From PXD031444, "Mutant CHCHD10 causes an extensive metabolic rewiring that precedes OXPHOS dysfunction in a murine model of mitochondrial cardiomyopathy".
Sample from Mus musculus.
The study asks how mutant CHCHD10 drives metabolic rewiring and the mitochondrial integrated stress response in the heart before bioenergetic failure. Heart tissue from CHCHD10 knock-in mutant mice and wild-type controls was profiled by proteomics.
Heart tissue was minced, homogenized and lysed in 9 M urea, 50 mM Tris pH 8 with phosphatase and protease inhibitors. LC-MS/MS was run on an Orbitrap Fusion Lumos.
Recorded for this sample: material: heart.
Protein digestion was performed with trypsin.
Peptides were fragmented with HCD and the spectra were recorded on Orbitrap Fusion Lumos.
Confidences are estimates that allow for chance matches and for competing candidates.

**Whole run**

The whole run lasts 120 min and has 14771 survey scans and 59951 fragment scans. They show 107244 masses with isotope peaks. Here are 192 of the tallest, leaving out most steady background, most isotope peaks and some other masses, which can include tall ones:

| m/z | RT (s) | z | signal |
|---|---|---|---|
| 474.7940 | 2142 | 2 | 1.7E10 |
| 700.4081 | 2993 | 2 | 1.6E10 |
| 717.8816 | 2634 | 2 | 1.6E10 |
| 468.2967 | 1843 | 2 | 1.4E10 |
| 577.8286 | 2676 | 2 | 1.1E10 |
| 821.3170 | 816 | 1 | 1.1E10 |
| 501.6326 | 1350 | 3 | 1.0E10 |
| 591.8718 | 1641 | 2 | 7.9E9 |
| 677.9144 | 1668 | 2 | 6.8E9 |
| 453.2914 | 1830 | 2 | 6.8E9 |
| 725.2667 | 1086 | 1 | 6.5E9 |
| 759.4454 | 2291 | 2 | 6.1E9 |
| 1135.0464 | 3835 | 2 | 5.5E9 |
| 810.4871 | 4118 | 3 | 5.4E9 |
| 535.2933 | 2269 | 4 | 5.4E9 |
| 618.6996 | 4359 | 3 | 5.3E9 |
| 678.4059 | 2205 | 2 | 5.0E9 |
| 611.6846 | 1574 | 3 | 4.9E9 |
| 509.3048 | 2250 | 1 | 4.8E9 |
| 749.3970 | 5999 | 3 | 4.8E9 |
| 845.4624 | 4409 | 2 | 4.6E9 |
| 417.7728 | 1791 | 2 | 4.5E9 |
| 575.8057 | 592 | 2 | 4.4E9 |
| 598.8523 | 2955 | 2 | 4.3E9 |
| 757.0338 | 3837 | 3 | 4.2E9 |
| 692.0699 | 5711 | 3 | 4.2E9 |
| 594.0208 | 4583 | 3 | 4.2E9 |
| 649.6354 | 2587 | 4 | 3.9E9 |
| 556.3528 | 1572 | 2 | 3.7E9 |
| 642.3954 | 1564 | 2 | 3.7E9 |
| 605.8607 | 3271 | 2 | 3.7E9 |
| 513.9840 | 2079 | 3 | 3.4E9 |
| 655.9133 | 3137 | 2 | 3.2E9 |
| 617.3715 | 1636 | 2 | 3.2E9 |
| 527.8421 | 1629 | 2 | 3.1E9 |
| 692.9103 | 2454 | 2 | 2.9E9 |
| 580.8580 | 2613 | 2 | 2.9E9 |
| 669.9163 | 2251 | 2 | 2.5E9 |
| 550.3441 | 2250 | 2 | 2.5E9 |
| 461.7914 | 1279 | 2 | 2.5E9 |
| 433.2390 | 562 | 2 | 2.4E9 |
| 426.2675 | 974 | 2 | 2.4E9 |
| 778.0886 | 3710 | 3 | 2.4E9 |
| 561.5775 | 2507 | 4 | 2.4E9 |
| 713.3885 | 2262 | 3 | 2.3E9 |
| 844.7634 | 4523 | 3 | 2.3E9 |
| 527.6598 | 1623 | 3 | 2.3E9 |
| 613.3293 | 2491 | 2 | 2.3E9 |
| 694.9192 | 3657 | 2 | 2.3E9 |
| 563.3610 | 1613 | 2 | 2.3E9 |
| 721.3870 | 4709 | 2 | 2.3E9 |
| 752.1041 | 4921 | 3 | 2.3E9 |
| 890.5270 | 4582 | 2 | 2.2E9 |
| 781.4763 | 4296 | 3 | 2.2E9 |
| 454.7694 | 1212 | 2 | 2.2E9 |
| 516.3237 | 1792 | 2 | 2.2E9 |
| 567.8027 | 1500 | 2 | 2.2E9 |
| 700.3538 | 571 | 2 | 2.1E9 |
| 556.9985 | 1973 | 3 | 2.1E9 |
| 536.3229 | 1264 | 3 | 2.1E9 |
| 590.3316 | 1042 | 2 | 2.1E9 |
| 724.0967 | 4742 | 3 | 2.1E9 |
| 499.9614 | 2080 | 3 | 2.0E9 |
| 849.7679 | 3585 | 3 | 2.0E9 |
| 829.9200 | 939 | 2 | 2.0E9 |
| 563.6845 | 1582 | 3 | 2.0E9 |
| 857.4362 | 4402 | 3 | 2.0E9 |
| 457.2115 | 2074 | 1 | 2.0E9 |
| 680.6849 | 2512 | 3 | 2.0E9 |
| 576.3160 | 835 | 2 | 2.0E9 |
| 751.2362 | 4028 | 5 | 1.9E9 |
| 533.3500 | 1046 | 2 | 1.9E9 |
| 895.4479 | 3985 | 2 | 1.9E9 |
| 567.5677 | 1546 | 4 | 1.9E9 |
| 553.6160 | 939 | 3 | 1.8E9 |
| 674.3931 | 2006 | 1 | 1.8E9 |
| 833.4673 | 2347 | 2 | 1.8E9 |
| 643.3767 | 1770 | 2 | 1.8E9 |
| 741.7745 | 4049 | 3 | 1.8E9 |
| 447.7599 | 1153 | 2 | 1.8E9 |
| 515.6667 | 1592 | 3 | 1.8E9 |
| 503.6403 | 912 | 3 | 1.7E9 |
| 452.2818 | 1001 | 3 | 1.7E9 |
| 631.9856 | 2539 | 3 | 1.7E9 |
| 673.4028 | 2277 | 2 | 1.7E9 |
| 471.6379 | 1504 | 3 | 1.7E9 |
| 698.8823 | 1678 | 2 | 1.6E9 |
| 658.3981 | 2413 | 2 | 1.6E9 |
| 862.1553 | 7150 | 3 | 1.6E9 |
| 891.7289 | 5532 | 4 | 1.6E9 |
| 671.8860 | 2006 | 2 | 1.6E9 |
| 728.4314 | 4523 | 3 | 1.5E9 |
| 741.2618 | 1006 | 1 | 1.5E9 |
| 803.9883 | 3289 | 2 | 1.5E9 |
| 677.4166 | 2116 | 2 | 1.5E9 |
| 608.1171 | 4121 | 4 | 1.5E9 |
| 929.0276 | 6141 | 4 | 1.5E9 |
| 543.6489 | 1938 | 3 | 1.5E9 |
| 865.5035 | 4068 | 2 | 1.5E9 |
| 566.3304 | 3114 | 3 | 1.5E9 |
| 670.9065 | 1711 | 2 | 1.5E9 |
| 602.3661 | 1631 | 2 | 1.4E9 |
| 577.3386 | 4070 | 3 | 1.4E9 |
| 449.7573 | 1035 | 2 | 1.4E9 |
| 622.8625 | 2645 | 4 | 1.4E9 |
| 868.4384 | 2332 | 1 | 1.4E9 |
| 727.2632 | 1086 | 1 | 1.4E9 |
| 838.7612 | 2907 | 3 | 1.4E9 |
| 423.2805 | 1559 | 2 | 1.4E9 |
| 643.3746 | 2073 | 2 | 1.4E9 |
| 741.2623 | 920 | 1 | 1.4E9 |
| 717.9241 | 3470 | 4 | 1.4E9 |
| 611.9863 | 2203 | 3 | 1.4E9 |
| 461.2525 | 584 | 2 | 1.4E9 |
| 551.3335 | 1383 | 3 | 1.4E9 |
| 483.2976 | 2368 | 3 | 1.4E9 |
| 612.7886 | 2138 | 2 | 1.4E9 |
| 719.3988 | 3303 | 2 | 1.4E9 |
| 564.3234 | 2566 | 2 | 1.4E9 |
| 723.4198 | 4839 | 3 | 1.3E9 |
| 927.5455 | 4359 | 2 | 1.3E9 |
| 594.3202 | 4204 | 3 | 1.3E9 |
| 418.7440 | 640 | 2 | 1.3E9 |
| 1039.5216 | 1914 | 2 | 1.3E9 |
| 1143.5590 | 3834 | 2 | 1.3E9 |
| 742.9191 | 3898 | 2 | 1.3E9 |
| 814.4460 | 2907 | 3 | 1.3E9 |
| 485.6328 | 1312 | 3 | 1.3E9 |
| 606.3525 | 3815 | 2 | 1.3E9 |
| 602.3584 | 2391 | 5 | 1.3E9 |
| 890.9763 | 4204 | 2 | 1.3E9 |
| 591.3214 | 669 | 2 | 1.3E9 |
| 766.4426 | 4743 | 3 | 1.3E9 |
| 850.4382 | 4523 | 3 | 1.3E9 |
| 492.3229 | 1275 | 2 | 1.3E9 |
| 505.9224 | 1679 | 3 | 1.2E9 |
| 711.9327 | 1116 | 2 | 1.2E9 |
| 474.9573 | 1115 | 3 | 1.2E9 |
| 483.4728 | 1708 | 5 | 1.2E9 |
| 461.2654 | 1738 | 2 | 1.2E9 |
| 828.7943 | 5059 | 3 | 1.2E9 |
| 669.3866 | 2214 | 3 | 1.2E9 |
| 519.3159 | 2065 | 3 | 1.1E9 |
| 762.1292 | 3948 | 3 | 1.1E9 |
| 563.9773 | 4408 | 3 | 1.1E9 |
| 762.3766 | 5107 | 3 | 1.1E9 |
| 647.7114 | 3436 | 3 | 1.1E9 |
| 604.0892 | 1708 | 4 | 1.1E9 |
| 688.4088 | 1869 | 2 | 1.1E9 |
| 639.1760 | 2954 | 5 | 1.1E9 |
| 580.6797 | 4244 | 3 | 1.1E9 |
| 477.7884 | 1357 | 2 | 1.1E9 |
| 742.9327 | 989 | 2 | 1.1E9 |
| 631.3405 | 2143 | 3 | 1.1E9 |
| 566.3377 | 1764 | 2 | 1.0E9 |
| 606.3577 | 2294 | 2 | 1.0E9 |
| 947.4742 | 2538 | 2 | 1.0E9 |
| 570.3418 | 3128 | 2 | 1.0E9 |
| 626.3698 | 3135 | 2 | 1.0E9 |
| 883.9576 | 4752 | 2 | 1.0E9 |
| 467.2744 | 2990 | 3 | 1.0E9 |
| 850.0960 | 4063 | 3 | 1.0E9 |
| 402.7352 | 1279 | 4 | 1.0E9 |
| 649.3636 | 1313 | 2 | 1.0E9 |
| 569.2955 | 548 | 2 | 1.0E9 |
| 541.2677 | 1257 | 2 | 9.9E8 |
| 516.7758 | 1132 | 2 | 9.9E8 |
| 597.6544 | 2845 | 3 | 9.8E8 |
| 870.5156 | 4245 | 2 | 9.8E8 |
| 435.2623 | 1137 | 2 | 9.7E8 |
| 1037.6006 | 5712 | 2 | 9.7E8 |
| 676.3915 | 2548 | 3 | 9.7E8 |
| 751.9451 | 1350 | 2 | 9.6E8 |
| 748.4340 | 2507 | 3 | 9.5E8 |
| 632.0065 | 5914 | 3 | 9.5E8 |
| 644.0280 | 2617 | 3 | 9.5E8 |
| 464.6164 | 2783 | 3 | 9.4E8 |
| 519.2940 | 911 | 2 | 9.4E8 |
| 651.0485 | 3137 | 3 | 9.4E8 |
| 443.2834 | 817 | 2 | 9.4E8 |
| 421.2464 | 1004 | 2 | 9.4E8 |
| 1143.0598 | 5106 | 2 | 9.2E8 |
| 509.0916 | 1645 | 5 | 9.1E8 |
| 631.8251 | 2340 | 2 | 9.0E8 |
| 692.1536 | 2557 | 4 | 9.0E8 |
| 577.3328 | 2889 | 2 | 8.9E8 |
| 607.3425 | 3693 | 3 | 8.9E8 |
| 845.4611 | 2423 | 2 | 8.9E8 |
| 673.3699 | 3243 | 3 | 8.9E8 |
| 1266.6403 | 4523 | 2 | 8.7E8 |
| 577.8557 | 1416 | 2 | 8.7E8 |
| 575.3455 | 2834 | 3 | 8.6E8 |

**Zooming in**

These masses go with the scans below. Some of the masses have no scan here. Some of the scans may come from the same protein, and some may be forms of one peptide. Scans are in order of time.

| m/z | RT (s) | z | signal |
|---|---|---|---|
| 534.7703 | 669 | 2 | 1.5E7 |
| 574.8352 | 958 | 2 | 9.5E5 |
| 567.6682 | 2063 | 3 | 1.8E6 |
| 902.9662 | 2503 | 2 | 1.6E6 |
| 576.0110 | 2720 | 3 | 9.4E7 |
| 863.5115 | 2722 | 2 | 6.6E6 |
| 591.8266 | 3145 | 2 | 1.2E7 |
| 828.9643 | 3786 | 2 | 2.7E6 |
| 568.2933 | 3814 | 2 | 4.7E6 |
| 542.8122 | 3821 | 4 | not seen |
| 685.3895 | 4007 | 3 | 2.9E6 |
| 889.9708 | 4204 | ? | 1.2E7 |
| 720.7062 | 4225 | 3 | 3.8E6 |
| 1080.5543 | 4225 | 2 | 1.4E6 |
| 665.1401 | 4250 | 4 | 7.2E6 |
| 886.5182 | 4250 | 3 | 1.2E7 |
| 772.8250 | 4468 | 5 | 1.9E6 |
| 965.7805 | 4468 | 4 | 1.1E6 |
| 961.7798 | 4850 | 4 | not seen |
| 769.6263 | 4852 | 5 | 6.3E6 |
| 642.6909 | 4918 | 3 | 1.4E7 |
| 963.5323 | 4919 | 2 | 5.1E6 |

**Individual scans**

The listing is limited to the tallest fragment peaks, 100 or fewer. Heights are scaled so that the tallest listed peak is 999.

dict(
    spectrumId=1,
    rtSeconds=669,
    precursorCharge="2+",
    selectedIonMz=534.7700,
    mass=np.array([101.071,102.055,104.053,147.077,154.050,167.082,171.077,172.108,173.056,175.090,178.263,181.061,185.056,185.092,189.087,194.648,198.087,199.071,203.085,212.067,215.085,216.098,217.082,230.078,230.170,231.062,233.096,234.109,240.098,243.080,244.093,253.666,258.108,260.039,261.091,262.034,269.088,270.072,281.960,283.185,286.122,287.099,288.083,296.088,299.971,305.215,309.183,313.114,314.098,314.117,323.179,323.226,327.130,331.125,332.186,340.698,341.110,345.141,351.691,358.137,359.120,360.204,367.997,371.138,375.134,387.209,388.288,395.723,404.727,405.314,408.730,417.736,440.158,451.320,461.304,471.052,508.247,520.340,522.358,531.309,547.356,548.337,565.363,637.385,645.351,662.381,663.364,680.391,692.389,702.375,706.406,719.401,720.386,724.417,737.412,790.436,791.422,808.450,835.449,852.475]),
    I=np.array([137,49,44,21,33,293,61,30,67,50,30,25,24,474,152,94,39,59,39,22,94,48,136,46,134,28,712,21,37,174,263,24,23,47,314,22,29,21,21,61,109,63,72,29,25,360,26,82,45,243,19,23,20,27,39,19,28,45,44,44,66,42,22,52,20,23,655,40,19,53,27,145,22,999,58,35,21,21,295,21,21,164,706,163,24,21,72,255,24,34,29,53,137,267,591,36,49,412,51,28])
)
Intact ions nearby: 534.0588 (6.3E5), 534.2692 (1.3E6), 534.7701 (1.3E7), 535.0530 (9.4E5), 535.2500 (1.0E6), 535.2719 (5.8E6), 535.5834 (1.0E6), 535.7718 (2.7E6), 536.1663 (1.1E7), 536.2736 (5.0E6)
Interpretation: (+42.01)-MSADGGGK(+304.21), possible; (+42.01)-MSDAGGGK(+304.21), unlikely
The peaks leave doubt about the order of one residue pair.
Fragment matches (best match):
- 451.32: y1
- 233.10: a2
- 565.36: y3
- 737.41: y5
- 808.45: y6
- 305.22: intact tag
- 261.09: b2
- 244.09: int ADG
- 314.12: b3-H2O
- 243.08: b2-H2O
- 548.34: y3-NH3
- 720.39: y5-NH3
- 173.06: int DG
- 287.10: int DGGG
- 719.40: y5-H2O
- 791.42: y6-NH3
- 230.08: int DGG
- 104.05: M immonium
- 360.20: y5-H2O++
- 395.72: y6-H2O++
- 790.44: y6-H2O
- 331.13: int SADG
- 547.36: y3-H2O
- 404.73: y6++

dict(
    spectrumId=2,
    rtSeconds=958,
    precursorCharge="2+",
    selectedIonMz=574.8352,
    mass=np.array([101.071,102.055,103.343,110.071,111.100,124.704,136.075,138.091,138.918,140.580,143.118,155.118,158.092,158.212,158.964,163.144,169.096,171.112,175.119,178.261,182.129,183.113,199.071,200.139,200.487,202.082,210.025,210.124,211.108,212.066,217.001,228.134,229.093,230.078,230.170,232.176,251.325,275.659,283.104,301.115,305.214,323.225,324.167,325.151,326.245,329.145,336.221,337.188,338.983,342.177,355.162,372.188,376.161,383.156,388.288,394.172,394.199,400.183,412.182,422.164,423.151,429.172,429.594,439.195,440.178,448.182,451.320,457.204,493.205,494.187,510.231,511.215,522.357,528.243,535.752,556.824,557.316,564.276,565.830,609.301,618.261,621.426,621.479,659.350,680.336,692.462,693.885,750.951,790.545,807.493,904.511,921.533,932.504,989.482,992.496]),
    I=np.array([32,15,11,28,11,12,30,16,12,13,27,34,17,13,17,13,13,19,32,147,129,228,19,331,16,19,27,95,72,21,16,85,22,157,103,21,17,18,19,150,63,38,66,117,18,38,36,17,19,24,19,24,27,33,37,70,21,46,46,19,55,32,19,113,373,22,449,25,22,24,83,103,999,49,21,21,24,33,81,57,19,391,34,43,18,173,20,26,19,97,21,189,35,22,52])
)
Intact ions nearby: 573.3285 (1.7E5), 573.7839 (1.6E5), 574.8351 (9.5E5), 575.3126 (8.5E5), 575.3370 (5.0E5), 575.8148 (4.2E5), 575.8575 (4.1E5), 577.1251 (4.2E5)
Interpretation: QVNDAVAK(+304.21), confident
From: Succinate-semialdehyde dehydrogenase, mitochondrial (Aldh5a1, Q8BWF0)
Fragment matches:
- 522.36: y2
- 451.32: y1
- 621.43: y3
- 440.18: b4-NH3
- 200.14: a2
- 921.53: y6
- 692.46: y4
- 230.08: int ND
- 301.12: int NDA
- 325.15: b3-NH3
- 439.20: b4-H2O
- 511.22: b5-NH3
- 807.49: y5
- 210.12: b2-H2O
- 228.13: b2
- 510.23: b5-H2O
- 565.83: p-H2O++
- 211.11: b2-NH3
- 324.17: b3-H2O
- 305.21: intact tag
- 609.30: b6-H2O
- 528.24: b5
- 400.18: int VNDA
- 329.15: int VND
- 101.07: a1
- 143.12: int AV-CO
- 457.20: b4
- 342.18: b3
- 904.51: y6-NH3
- 171.11: int AV
- 202.08: int ND-CO
- 680.34: b7-H2O

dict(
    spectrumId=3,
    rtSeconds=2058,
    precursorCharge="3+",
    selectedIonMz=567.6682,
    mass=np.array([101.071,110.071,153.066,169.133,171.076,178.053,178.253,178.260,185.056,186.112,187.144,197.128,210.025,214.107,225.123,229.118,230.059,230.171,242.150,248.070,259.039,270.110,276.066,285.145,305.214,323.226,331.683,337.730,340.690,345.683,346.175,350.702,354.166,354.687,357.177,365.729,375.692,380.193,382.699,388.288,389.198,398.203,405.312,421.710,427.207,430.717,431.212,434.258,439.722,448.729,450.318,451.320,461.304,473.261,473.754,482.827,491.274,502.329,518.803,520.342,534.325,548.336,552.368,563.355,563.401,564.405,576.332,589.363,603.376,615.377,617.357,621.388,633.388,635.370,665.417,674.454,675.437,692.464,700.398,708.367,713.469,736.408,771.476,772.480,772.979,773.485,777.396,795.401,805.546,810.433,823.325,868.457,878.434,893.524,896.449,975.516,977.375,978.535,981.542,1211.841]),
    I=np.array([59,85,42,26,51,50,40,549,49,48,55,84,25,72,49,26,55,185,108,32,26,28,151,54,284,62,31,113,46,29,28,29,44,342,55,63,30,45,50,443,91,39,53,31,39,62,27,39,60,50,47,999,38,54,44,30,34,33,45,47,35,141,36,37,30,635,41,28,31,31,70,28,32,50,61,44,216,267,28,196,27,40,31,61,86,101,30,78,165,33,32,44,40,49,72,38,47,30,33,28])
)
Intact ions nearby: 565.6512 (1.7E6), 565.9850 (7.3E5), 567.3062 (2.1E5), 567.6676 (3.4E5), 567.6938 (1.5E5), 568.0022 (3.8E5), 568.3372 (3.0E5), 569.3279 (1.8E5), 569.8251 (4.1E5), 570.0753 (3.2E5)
Interpretation: C(+57.02)DK(+304.21)STLQIK(+304.21), confident
From: Adenylyl cyclase-associated protein 2 (Cap2, Q9CYT6)
Fragment matches:
- 451.32: y1
- 564.41: y2
- 354.69: b3++
- 305.21: intact tag
- 692.46: y3
- 675.44: y3-NH3
- 708.37: b3
- 805.55: y4
- 276.07: b2
- 548.34: int DK(+304.21)
- 242.15: int LQ
- 389.20: b4-H2O++
- 795.40: b4
- 896.45: b5
- 617.36: int DK(+304.21)S-H2O
- 439.72: b5-H2O++
- 101.07: Q immonium
- 448.73: b5++
- 635.37: int DK(+304.21)S
- 520.34: int K(+304.21)S
- 674.45: y3-H2O
- 868.46: a5
- 878.43: b5-H2O
- 398.20: b4++
- 502.33: int K(+304.21)S-H2O
- 248.07: a2
- 603.38: int K(+304.21)ST-H2O
- 777.40: b4-H2O
- 345.68: b3-H2O++
- 621.39: int K(+304.21)ST
- 346.18: b3-NH3++
- 713.47: y7++

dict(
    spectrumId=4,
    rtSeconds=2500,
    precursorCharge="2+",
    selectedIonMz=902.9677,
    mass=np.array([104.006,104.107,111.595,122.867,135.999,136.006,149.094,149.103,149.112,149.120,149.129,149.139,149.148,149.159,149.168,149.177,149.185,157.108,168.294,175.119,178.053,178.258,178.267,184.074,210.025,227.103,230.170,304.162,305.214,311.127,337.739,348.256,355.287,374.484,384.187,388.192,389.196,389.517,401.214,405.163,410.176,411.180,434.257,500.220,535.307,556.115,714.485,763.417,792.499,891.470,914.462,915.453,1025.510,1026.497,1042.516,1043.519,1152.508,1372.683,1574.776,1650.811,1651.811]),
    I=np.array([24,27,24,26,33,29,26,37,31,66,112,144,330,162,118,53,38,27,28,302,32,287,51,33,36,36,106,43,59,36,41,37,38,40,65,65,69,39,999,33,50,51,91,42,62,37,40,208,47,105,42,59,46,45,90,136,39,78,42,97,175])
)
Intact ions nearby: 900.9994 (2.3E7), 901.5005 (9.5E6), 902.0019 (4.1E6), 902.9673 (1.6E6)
Interpretation: (+304.21)-ETLDQPSLTDPER, confident
From: Transmembrane protein 143 (Tmem143, Q8VD26)
Fragment matches:
- 401.21: y3
- 175.12: y1
- 763.42: b4
- 891.47: b5
- 434.26: b1
- 1042.52: y9
- 384.19: y3-NH3
- 535.31: b2
- 305.21: intact tag
- 304.16: y2
- 914.46: y8
- 157.11: y1-H2O

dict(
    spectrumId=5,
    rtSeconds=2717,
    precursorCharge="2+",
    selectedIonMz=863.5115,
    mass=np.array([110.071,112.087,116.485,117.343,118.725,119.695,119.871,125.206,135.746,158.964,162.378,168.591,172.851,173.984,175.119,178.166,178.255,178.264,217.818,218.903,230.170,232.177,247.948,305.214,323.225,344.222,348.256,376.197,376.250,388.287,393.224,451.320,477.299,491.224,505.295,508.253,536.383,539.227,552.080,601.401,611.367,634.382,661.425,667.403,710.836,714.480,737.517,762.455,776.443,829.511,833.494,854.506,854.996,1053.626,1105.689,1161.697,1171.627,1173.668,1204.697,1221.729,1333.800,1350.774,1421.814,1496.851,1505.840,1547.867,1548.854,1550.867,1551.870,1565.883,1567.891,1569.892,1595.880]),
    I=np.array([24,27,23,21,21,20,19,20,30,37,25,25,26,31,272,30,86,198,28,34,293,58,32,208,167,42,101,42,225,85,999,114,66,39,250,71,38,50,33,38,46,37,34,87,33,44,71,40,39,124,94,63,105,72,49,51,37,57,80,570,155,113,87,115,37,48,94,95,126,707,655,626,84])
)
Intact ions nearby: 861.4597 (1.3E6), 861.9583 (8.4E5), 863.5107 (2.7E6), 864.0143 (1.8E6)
Interpretation: (+304.21)-AEPAK(+304.21)IDAFR, confident
From: Phosphoglycerate kinase 1 (Pgk1, P09411)
Fragment matches:
- 393.22: y3
- 1221.73: y8
- 175.12: y1
- 505.30: b2
- 376.25: b1
- 305.21: intact tag
- 1333.80: b7
- 829.51: int PAK(+304.21)ID
- 1350.77: y9
- 855.00: p-NH3++
- 348.26: a1
- 667.40: b7++
- 1204.70: y8-NH3
- 1053.63: y6
- 508.25: y4
- 477.30: a2
- 854.51: p-H2O++
- 1105.69: b5
- 611.37: y8++
- 714.48: int PAK(+304.21)I
- 376.20: y3-NH3
- 491.22: y4-NH3
- 601.40: int PAK(+304.21)
- 661.43: int K(+304.21)ID
- 112.09: R-NH3 immonium

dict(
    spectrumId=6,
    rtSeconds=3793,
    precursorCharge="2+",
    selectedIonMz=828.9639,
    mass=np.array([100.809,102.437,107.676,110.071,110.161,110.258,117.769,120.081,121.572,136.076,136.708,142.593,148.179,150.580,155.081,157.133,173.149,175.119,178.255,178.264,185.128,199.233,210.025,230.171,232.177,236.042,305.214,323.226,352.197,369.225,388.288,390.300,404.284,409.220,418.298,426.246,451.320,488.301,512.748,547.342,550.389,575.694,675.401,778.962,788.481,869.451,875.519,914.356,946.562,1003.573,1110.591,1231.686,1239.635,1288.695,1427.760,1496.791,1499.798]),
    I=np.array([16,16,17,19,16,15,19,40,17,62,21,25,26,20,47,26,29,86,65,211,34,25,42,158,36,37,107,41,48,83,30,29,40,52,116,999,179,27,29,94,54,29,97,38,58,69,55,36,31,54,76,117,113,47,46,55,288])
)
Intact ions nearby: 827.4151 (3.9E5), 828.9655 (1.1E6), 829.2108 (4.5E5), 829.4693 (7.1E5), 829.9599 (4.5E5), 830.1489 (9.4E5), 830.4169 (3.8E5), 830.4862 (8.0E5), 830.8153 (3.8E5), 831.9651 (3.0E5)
Interpretation: (+304.21)-LEQLSAGLDGPPR, confident
From: Adenylyl cyclase-associated protein 2 (Cap2, Q9CYT6)
Fragment matches:
- 426.25: y4
- 1231.69: b9
- 418.30: b1
- 1239.64: y12
- 305.21: intact tag
- 675.40: b3
- 547.34: b2
- 175.12: y1
- 369.23: y3
- 1110.59: y11
- 869.45: y9
- 788.48: b4
- 875.52: b5
- 1003.57: b7
- 409.22: y4-NH3
- 352.20: y3-NH3
- 1288.70: b10
- 155.08: int GP
- 946.56: b6
- 390.30: a1

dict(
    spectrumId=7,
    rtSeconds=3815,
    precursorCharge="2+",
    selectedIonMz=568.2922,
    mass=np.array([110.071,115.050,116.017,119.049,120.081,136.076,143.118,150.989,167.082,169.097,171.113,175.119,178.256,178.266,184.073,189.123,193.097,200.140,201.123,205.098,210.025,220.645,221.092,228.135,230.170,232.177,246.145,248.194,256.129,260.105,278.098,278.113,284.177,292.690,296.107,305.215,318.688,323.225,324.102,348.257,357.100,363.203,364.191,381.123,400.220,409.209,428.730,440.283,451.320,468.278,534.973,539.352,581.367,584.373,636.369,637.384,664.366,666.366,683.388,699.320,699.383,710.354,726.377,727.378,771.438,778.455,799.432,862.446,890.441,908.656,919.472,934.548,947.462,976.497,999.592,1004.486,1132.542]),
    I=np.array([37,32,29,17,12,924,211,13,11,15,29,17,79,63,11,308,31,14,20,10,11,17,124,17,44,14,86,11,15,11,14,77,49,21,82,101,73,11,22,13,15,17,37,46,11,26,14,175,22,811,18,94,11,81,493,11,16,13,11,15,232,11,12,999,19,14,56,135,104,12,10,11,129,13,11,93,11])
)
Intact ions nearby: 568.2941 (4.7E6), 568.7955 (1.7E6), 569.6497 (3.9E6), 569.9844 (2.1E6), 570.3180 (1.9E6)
Interpretation: (+304.21)-YVC(+57.02)YGGL, confident
From: Succinate-semialdehyde dehydrogenase, mitochondrial (Aldh5a1, Q8BWF0)
Fragment matches:
- 727.38: b3
- 136.08: Y immonium
- 468.28: b1
- 189.12: y2
- 699.38: a3
- 440.28: a1
- 862.45: a4
- 947.46: b5
- 221.09: int YG
- 890.44: b4
- 305.22: intact tag
- 539.35: a2
- 1004.49: b6
- 246.15: y3
- 296.11: int C(+57.02)Y-CO
- 278.11: int YGG
- 381.12: int C(+57.02)YG
- 115.05: int GG
- 193.10: int YG-CO
- 171.11: y2-H2O
- 409.21: y4
- 324.10: int C(+57.02)Y
- 228.14: y3-H2O
- 260.11: int VC(+57.02)
- 919.47: a5

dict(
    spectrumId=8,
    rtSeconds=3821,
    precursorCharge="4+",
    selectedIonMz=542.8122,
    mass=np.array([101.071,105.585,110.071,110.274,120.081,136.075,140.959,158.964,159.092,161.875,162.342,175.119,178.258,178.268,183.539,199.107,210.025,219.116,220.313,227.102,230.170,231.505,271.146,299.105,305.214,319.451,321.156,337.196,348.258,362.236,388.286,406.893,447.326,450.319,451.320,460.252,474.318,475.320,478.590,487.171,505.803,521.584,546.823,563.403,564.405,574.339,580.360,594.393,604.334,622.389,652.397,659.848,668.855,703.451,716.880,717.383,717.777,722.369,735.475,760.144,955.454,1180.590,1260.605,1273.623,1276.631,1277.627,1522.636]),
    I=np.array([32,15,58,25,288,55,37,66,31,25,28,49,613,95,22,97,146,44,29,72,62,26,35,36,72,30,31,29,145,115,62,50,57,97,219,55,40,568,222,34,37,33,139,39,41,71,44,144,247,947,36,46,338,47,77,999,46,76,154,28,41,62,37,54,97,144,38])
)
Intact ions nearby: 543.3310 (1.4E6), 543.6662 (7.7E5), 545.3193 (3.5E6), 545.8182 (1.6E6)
Interpretation: (+304.21)-GLFLPEDENLREK(+304.21), confident
From: Aspartyl/asparaginyl beta-hydroxylase (Asph, Q8BSY0)
Fragment matches:
- 717.38: y9++
- 622.39: b3
- 475.32: b2
- 668.86: y8++
- 120.08: F immonium
- 604.33: y7++
- 478.59: y9+++
- 451.32: y1
- 735.48: b4
- 594.39: a3
- 546.82: y6++
- 362.24: b1
- 199.11: int PE-CO
- 305.21: intact tag
- 227.10: int PE
- 447.33: a2
- 659.85: y8-H2O++
- 580.36: y2

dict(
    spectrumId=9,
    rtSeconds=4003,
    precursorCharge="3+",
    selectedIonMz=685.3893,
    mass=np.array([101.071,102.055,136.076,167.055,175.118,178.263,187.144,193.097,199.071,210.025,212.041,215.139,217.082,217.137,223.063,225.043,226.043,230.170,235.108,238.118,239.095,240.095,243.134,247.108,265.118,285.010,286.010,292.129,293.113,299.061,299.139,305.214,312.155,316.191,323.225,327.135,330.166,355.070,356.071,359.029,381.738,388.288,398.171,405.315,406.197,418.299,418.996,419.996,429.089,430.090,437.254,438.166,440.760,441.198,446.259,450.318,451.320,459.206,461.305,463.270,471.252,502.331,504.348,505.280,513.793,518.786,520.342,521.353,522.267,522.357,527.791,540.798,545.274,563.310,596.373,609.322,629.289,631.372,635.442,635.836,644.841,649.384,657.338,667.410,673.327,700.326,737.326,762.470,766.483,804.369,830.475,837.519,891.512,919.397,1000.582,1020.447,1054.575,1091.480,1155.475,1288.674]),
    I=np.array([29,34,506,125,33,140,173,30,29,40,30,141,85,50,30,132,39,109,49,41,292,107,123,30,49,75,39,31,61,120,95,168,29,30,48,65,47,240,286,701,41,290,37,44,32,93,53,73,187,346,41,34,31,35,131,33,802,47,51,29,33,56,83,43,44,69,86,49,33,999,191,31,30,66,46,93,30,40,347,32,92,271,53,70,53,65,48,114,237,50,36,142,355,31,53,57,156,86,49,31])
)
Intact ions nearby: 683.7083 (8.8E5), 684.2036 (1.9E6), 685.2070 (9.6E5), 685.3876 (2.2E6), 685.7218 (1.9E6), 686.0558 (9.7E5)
Interpretation: K(+304.21)SEIEYYAMLAK(+304.21), probable; (+304.21)-KSEIEYYAMLAK(+304.21), unlikely
These differ only in where the modification sits.
From: Large ribosomal subunit protein eL30 (Rpl30, P62889)
Fragment matches (best match):
- 522.36: y2
- 451.32: y1
- 136.08: Y immonium
- 891.51: b5
- 635.44: y3
- 649.38: b3
- 766.48: y4
- 527.79: b6++
- 305.21: intact tag
- 1054.58: b6
- 837.52: y5
- 215.14: int EI-CO
- 446.26: b5++
- 243.13: int EI
- 762.47: b4
- 299.14: int YY-CO
- 609.32: b7++
- 644.84: b8++
- 520.34: b2
- 217.08: int SE
- 504.35: y2-H2O
- 518.79: b6-H2O++
- 327.14: int YY
- 293.11: int EY
- 502.33: b2-H2O
- 1000.58: y6
- 235.11: int YA
- 265.12: int EY-CO
- 330.17: int SEI
- 459.21: int SEIE
- 405.32: a1
- 381.74: b4++
- 437.25: b5-H2O++
- 631.37: b3-H2O
- 398.17: int YYA
- 102.06: E immonium
- 406.20: int IEY
- 635.84: b8-H2O++
- 1288.67: b8
- 316.19: b3-H2O++
- 312.16: int SEI-H2O
- 199.07: int SE-H2O

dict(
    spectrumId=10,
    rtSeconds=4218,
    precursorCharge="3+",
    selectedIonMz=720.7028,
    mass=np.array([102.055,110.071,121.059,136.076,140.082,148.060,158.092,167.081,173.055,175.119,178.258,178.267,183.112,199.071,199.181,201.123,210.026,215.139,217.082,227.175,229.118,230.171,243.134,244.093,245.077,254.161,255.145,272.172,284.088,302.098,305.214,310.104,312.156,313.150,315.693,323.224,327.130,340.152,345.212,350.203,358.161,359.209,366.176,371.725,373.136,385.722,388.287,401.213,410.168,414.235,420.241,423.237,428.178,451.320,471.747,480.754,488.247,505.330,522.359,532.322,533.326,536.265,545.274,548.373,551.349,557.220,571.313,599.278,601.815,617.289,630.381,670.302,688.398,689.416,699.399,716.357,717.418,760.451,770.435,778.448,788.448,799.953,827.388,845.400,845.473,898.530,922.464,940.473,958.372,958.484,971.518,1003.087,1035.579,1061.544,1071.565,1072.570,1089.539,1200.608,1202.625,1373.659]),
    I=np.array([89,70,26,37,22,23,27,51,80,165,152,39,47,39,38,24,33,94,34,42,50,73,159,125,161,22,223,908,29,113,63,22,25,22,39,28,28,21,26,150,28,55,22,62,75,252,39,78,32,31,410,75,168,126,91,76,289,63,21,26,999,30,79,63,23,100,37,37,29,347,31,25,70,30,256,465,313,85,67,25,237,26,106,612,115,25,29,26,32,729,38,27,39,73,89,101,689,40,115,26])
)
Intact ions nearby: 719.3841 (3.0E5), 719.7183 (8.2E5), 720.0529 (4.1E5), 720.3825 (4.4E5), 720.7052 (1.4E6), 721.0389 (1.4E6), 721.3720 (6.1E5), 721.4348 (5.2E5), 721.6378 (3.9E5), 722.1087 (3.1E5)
Interpretation: (+304.21)-DLPSAGDEILEVESEPR, confident
From: Translation initiation factor IF-2, mitochondrial (Mtif2, Q91YJ5)
Fragment matches:
- 533.33: b2
- 272.17: y2
- 958.48: y8
- 1089.54: b8
- 845.40: y7
- 716.36: y6
- 420.24: b1
- 617.29: y5
- 488.25: y4
- 699.40: b4-H2O
- 788.45: b5
- 255.15: y2-NH3
- 428.18: int PSAGD
- 175.12: y1
- 245.08: int DE
- 243.13: int EI
- 244.09: int AGD
- 1202.63: b9
- 845.47: b6
- 302.10: int GDE
- 827.39: y7-H2O
- 1072.57: y9 iso1
- 557.22: int PSAGDE
- 215.14: int EI-CO
- 1071.57: y9
- 102.06: E immonium
- 760.45: a5
- 173.06: int GD
- 401.21: y3
- 373.14: int AGDE
- 1061.54: a8
- 770.44: b5-H2O
- 505.33: a2
- 305.21: intact tag
- 229.12: int EV
- 227.18: int IL
- 1200.61: y10
- 199.07: int ES-H2O
- 199.18: int IL-CO
- 599.28: y5-H2O
- 217.08: int ES
- 630.38: b3
- 284.09: int GDE-H2O
- 358.16: int DEI
- 158.09: y1-NH3
- 940.47: y8-H2O
- 201.12: int EV-CO
- 254.16: y2-H2O
- 313.15: int PSAG
- 340.15: int DEI-H2O

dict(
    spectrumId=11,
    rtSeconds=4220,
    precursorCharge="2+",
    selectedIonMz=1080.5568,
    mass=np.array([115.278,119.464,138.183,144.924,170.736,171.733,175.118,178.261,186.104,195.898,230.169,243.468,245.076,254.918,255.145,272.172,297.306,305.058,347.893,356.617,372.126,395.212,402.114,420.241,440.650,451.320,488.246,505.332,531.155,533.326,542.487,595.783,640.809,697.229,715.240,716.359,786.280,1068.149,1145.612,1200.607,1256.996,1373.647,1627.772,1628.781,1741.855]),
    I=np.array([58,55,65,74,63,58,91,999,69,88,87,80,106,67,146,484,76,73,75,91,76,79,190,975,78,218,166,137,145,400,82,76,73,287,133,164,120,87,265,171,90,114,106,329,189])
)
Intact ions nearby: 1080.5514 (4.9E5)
The same neutral mass as scan 10, at another charge and at about the same time. Shared peaks include scan 10's b1, b2, y1, y2, y4, y6 and y10.
Interpretation: (+304.21)-DLPSAGDEILEVESEPR, probable
From: Translation initiation factor IF-2, mitochondrial (Mtif2, Q91YJ5)
Fragment matches:
- 420.24: b1
- 272.17: y2
- 533.33: b2
- 1200.61: y10
- 488.25: y4
- 716.36: y6
- 255.15: y2-NH3
- 505.33: a2
- 1627.77: y15
- 175.12: y1

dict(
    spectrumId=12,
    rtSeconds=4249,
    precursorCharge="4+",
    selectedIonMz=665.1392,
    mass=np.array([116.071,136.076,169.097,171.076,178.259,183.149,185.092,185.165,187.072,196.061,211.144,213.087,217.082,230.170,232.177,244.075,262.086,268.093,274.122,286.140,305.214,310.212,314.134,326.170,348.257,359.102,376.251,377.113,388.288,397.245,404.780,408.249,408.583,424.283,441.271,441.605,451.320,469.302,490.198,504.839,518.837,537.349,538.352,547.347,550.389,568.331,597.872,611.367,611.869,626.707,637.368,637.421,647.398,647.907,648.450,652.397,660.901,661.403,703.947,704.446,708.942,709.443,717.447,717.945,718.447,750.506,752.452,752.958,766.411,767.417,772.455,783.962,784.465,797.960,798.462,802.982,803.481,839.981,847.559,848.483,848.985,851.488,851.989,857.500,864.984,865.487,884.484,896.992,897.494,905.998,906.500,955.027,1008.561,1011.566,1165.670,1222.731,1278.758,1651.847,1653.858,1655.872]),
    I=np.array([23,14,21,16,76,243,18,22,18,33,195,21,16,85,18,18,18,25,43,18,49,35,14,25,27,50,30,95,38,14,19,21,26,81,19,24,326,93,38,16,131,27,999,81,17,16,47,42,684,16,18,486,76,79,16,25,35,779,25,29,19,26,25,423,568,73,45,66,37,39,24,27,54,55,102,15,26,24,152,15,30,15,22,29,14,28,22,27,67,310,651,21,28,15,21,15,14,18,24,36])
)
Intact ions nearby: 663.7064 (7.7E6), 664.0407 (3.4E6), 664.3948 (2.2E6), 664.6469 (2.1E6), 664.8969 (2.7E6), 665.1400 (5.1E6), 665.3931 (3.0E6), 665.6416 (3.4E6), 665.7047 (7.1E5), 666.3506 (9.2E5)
Interpretation: (+304.21)-AK(+304.21)EVGEVLC(+57.02)TDPLVSK(+304.21), confident
From: Succinate-semialdehyde dehydrogenase, mitochondrial (Aldh5a1, Q8BWF0)
Fragment matches:
- 538.35: y2
- 661.40: b7++
- 611.87: b6++
- 906.50: b11++ iso1
- 718.45: int K(+304.21)EVG
- 637.42: y3
- 717.95: b8++
- 451.32: y1
- 906.00: b11++
- 183.15: int PL-CO
- 211.14: int PL
- 847.56: y5
- 518.84: b4++
- 798.46: b9++ iso1
- 377.11: int C(+57.02)TD
- 469.30: b3++
- 547.35: b5++
- 424.28: y5++
- 750.51: y4
- 797.96: b9++
- 359.10: int C(+57.02)TD-H2O
- 305.21: intact tag
- 274.12: int LC(+57.02)
- 490.20: int LC(+57.02)TD
- 310.21: y3-H2O++
- 376.25: b1
- 896.99: b11-H2O++
- 348.26: a1
- 709.44: b8-H2O++ iso1
- 652.40: b7-H2O++
- 326.17: int DPL
- 213.09: int DP
- 708.94: b8-H2O++
- 404.78: b2++
- 187.07: int GE
- 244.08: int C(+57.02)T-H2O
- 262.09: int C(+57.02)T
- 185.09: int DP-CO
- 286.14: int EVG
- 217.08: int TD
- 1222.73: b6
- 848.48: b10++
- 397.25: int PLVS
- 314.13: int TDP

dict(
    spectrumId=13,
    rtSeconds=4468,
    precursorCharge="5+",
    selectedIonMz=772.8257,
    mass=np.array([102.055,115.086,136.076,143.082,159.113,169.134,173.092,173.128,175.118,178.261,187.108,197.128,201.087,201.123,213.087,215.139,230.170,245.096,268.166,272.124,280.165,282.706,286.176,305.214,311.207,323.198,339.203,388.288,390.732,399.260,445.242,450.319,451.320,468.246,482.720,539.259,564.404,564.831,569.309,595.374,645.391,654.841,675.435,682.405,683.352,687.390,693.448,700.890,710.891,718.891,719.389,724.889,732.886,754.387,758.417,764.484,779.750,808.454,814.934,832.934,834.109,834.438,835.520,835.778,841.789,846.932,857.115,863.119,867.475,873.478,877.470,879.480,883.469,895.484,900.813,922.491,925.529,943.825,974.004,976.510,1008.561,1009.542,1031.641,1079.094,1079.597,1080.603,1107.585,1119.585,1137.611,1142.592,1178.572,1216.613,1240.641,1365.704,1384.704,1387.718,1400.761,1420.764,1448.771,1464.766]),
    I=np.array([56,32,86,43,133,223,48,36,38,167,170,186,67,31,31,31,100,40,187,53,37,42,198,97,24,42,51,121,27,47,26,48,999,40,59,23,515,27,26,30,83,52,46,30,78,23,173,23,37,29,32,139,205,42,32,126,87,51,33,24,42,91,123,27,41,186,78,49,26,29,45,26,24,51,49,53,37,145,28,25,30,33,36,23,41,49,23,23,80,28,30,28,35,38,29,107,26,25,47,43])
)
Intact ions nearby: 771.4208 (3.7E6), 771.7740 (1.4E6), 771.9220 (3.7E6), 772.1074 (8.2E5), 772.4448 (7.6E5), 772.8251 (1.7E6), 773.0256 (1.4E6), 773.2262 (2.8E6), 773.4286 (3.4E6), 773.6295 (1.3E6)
Interpretation: SVVLMSHLGRP(+15.99)DGVPMPDK(+304.21)YSLEPVAAELK(+304.21), probable; SVVLM(+15.99)SHLGRPDGVPMPDK(+304.21)YSLEPVAAELK(+304.21), unlikely
These differ only in where the modification sits.
From: Phosphoglycerate kinase 1 (Pgk1, P09411)
Fragment matches (best match):
- 451.32: y1
- 564.40: y2
- 169.13: int VP-CO
- 732.89: b14++
- 286.18: b3
- 268.17: b3-H2O
- 846.93: b16++
- 197.13: int VP
- 693.45: y3
- 187.11: b2
- 943.83: b23+++
- 159.11: a2
- 764.48: y4
- 835.52: y5
- 305.21: intact tag
- 834.44: b20+++ iso1
- 779.75: b19+++
- 136.08: Y immonium
- 645.39: int PDK(+304.21)
- 683.35: b13++
- 201.09: int AE
- 102.06: E immonium
- 272.12: int DGV
- 654.84: b12++
- 339.20: int PVAA
- 808.45: int PDK(+304.21)Y
- 895.48: int PDK(+304.21)YS
- 900.81: b22+++
- 1080.60: b10
- 863.12: b21+++
- 173.09: int AE-CO
- 399.26: b4
- 675.44: y3-H2O
- 1464.77: b14
- 143.08: int AA
- 282.71: y2++
- 834.11: b20+++
- 754.39: b7
- 468.25: int PVAAE
- 1365.70: b13
- 173.13: int SL-CO
- 1031.64: y7
- 115.09: int AA-CO
- 201.12: int SL
- 213.09: int PD
- 873.48: int PMPDK(+304.21)
- 867.48: b8

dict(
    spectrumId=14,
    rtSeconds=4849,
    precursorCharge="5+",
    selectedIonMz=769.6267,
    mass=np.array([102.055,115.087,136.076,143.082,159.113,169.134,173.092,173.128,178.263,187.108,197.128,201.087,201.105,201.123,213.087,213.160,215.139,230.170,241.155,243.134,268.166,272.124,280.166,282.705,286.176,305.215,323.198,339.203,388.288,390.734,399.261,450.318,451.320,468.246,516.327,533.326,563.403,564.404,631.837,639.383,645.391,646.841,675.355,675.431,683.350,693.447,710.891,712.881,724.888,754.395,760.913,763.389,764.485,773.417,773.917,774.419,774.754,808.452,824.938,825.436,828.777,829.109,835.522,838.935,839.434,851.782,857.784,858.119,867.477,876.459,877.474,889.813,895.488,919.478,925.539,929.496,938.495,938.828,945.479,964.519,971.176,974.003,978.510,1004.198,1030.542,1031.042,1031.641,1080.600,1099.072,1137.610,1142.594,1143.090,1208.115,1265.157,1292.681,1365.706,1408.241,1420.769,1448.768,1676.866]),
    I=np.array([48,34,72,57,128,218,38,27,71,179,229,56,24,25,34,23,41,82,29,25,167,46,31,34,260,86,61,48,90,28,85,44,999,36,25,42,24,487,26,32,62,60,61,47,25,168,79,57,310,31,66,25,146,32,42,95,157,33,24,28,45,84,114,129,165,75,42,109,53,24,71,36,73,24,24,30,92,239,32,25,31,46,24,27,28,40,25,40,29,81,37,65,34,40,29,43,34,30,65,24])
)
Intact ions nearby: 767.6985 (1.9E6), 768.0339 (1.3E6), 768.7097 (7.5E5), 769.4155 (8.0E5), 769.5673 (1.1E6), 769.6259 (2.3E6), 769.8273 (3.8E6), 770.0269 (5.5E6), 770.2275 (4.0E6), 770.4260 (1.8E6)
Against scan 13, the neutral mass is about 15.99 Da lighter. The peaks in common include that scan's b10, y1, y2, y2++, y3, y4, y5 and y7. Shifted by that mass, divided by the ion's charge: that scan's b12++ to 646.84, b13++ to 675.36, b14 to 1448.77, b14++ to 724.89, b16++ to 838.94.
Interpretation: SVVLMSHLGRPDGVPMPDK(+304.21)YSLEPVAAELK(+304.21), confident
From: Phosphoglycerate kinase 1 (Pgk1, P09411)
Fragment matches:
- 451.32: y1
- 564.40: y2
- 724.89: b14++
- 286.18: b3
- 938.83: b23+++ iso1
- 197.13: int VP
- 169.13: int VP-CO
- 187.11: b2
- 693.45: y3
- 268.17: b3-H2O
- 839.43: b16++ iso1
- 774.75: b19+++ iso1
- 764.49: y4
- 838.94: b16++
- 159.11: a2
- 835.52: y5
- 858.12: b21+++ iso1
- 774.42: b19+++
- 938.50: b23+++
- 305.22: intact tag
- 399.26: b4
- 829.11: b20+++ iso1
- 895.49: b22+++
- 136.08: Y immonium
- 1448.77: b14
- 645.39: int PDK(+304.21)
- 675.36: b13++
- 646.84: b12++
- 143.08: int AA
- 201.09: int AE
- 867.48: b8
- 339.20: int PVAA
- 102.06: E immonium
- 675.43: y3-H2O
- 272.12: int DGV
- 828.78: b20+++
- 773.92: b15++ iso1
- 857.78: b21+++
- 215.14: int LE-CO
- 1080.60: b10
- 173.09: int AE-CO
- 468.25: int PVAAE
- 115.09: int AA-CO
- 282.71: y2++
- 213.09: int PD
- 808.45: int PDK(+304.21)Y
- 773.42: b15++
- 754.40: b7
- 1420.77: a14
- 1292.68: b12
- 173.13: int SL-CO
- 1031.64: y7
- 201.12: int SL
- 243.13: int LE
- 516.33: y7++
- 1676.87: b16
- 213.16: int VL

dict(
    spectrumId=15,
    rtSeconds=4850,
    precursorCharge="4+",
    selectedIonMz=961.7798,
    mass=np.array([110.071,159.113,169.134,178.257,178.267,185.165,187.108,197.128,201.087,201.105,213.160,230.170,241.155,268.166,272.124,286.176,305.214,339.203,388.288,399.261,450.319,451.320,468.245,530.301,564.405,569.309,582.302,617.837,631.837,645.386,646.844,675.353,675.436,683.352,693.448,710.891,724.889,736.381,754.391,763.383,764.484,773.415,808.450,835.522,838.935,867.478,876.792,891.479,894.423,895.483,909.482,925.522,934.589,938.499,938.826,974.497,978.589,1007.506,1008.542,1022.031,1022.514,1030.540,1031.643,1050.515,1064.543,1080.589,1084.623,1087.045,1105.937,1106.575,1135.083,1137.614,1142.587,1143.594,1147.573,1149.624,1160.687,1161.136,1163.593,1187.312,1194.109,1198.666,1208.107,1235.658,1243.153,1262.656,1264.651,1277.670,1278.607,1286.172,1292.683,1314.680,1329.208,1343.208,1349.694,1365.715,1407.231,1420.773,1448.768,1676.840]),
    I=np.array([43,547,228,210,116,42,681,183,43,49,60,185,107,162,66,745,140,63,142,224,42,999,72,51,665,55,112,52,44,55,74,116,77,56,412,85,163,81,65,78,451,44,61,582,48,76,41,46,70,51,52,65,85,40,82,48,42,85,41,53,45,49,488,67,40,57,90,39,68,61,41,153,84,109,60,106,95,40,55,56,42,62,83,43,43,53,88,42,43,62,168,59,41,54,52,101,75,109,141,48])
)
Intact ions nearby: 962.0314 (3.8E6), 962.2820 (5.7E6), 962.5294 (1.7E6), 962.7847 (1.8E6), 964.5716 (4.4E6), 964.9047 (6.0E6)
Same neutral mass as scan 14, in a different charge state and at about the same time. The peaks in common include scan 14's b22+++, b23+++, y1, y2, y3, y4, y5 and y7.
Interpretation: SVVLMSHLGRPDGVPMPDK(+304.21)YSLEPVAAELK(+304.21), confident
From: Phosphoglycerate kinase 1 (Pgk1, P09411)
Fragment matches:
- 451.32: y1
- 286.18: b3
- 187.11: b2
- 564.41: y2
- 835.52: y5
- 159.11: a2
- 1031.64: y7
- 764.48: y4
- 693.45: y3
- 169.13: int VP-CO
- 399.26: b4
- 197.13: int VP
- 1292.68: b12
- 724.89: b14++
- 268.17: b3-H2O
- 1448.77: b14
- 305.21: intact tag
- 675.35: b13++
- 1420.77: a14
- 1160.69: y8
- 1084.62: y14++
- 934.59: y6
- 938.83: b23+++ iso1
- 736.38: b7-H2O
- 675.44: y3-H2O
- 867.48: b8
- 1407.23: b23++
- 646.84: b12++
- 468.25: int PVAAE
- 272.12: int DGV
- 754.39: b7
- 339.20: int PVAA
- 1198.67: y16++
- 1286.17: b21++
- 808.45: int PDK(+304.21)Y
- 213.16: int VL
- 1080.59: b10
- 645.39: int PDK(+304.21)
- 1349.69: b13
- 530.30: b5
- 895.48: b22+++
- 838.94: b16++
- 773.42: b15++
- 110.07: H immonium
- 201.09: int AE
- 978.59: y12++
- 185.17: int VL-CO
- 1277.67: b21-NH3++
- 938.50: b23+++
- 1161.14: b19++

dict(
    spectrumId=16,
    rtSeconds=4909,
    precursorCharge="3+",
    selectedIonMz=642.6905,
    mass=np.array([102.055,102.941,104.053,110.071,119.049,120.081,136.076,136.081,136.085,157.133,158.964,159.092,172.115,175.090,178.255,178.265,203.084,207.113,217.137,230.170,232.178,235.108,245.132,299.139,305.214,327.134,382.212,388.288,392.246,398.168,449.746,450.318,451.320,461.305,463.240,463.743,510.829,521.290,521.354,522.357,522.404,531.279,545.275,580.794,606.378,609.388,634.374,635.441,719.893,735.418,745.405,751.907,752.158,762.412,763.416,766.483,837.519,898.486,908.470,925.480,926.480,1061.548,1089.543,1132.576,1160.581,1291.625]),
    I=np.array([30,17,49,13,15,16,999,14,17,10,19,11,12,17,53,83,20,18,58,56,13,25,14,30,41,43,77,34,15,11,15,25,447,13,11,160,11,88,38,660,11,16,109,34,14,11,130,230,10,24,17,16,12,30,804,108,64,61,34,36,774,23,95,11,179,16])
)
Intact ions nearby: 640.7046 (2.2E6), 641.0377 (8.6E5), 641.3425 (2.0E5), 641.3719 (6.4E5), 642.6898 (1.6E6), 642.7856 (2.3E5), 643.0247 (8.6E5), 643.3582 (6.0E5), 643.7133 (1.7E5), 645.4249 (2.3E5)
Relative to scan 9, this peptide measures about 128.10 Da lighter. The peaks in common include that scan's y1, y2, y3, y4 and y5. Shifted by that mass: that scan's b2 to 392.25 (b1 here), b3 to 521.29 (b2 here), b4 to 634.37 (b3 here), b5 to 763.42 (b4 here), b6 to 926.48 (b5 here).
Interpretation: (+304.21)-SEIEYYAMLAK(+304.21), confident
From: Large ribosomal subunit protein eL30 (Rpl30, P62889)
Fragment matches:
- 136.08: Y immonium
- 763.42: b4
- 926.48: b5
- 522.36: y2
- 451.32: y1
- 635.44: y3
- 1160.58: b7
- 634.37: b3
- 766.48: y4
- 1089.54: b6
- 521.29: b2
- 837.52: y5
- 898.49: a5
- 217.14: int ML-CO
- 104.05: M immonium
- 327.13: int YY
- 305.21: intact tag
- 908.47: b5-H2O
- 299.14: int YY-CO
- 102.06: E immonium
- 235.11: int YA
- 735.42: a4
- 1061.55: a6
- 203.08: int AM
- 207.11: int YA-CO
- 175.09: int AM-CO
- 745.41: b4-H2O
- 1291.63: b8
- 392.25: b1
- 245.13: int ML
- 606.38: a3
- 398.17: int YYA

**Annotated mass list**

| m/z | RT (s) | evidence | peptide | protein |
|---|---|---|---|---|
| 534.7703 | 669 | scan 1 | (+42.01)-MSADGGGK(+304.21) (uncertain) | - |
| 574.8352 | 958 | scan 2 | QVNDAVAK(+304.21) | Aldh5a1 |
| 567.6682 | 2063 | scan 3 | C(+57.02)DK(+304.21)STLQIK(+304.21) | Cap2 |
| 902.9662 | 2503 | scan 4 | (+304.21)-ETLDQPSLTDPER | Tmem143 |
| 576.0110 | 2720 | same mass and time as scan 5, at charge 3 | (+304.21)-AEPAK(+304.21)IDAFR | Pgk1 |
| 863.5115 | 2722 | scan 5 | (+304.21)-AEPAK(+304.21)IDAFR | Pgk1 |
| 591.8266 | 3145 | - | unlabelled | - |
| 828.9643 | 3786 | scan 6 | (+304.21)-LEQLSAGLDGPPR | Cap2 |
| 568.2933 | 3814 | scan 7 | (+304.21)-YVC(+57.02)YGGL | Aldh5a1 |
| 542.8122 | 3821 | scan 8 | (+304.21)-GLFLPEDENLREK(+304.21) | Asph |
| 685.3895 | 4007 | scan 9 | K(+304.21)SEIEYYAMLAK(+304.21) (site uncertain) | Rpl30 |
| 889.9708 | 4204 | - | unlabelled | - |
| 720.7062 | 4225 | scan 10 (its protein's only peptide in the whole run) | (+304.21)-DLPSAGDEILEVESEPR | Mtif2 (rests on one peptide) |
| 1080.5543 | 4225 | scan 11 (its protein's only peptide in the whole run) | (+304.21)-DLPSAGDEILEVESEPR | Mtif2 (rests on one peptide) |
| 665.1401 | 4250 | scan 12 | (+304.21)-AK(+304.21)EVGEVLC(+57.02)TDPLVSK(+304.21) | Aldh5a1 |
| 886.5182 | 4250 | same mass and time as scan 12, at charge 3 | (+304.21)-AK(+304.21)EVGEVLC(+57.02)TDPLVSK(+304.21) | Aldh5a1 |
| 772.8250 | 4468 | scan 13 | SVVLMSHLGRP(+15.99)DGVPMPDK(+304.21)YSLEPVAAELK(+304.21) (site uncertain) | Pgk1 |
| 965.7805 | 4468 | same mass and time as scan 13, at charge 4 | SVVLMSHLGRP(+15.99)DGVPMPDK(+304.21)YSLEPVAAELK(+304.21) (site uncertain) | Pgk1 |
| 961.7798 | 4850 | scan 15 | SVVLMSHLGRPDGVPMPDK(+304.21)YSLEPVAAELK(+304.21) | Pgk1 |
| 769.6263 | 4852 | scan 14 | SVVLMSHLGRPDGVPMPDK(+304.21)YSLEPVAAELK(+304.21) | Pgk1 |
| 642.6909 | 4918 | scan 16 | (+304.21)-SEIEYYAMLAK(+304.21) | Rpl30 |
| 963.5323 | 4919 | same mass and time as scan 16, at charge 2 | (+304.21)-SEIEYYAMLAK(+304.21) | Rpl30 |

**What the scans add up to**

- Scans 2, 7 and 12: 3 peptides of Succinate-semialdehyde dehydrogenase, mitochondrial (Aldh5a1, Q8BWF0). These scans cover residues 252-267, 383-390 and 517-523 of its 523 residues.
- Scans 3 and 6: 2 peptides of Adenylyl cyclase-associated protein 2 (Cap2, Q9CYT6). These scans cover residues 18-30 and 358-366 of its 476 residues.
- Scans 5, 13, 14 and 15: 2 peptides of Phosphoglycerate kinase 1 (Pgk1, P09411). These scans cover residues 57-86 and 142-151 of its 417 residues.
- Scans 9 and 16: 2 peptides of Large ribosomal subunit protein eL30 (Rpl30, P62889). These scans cover residues 57-68 of its 115 residues.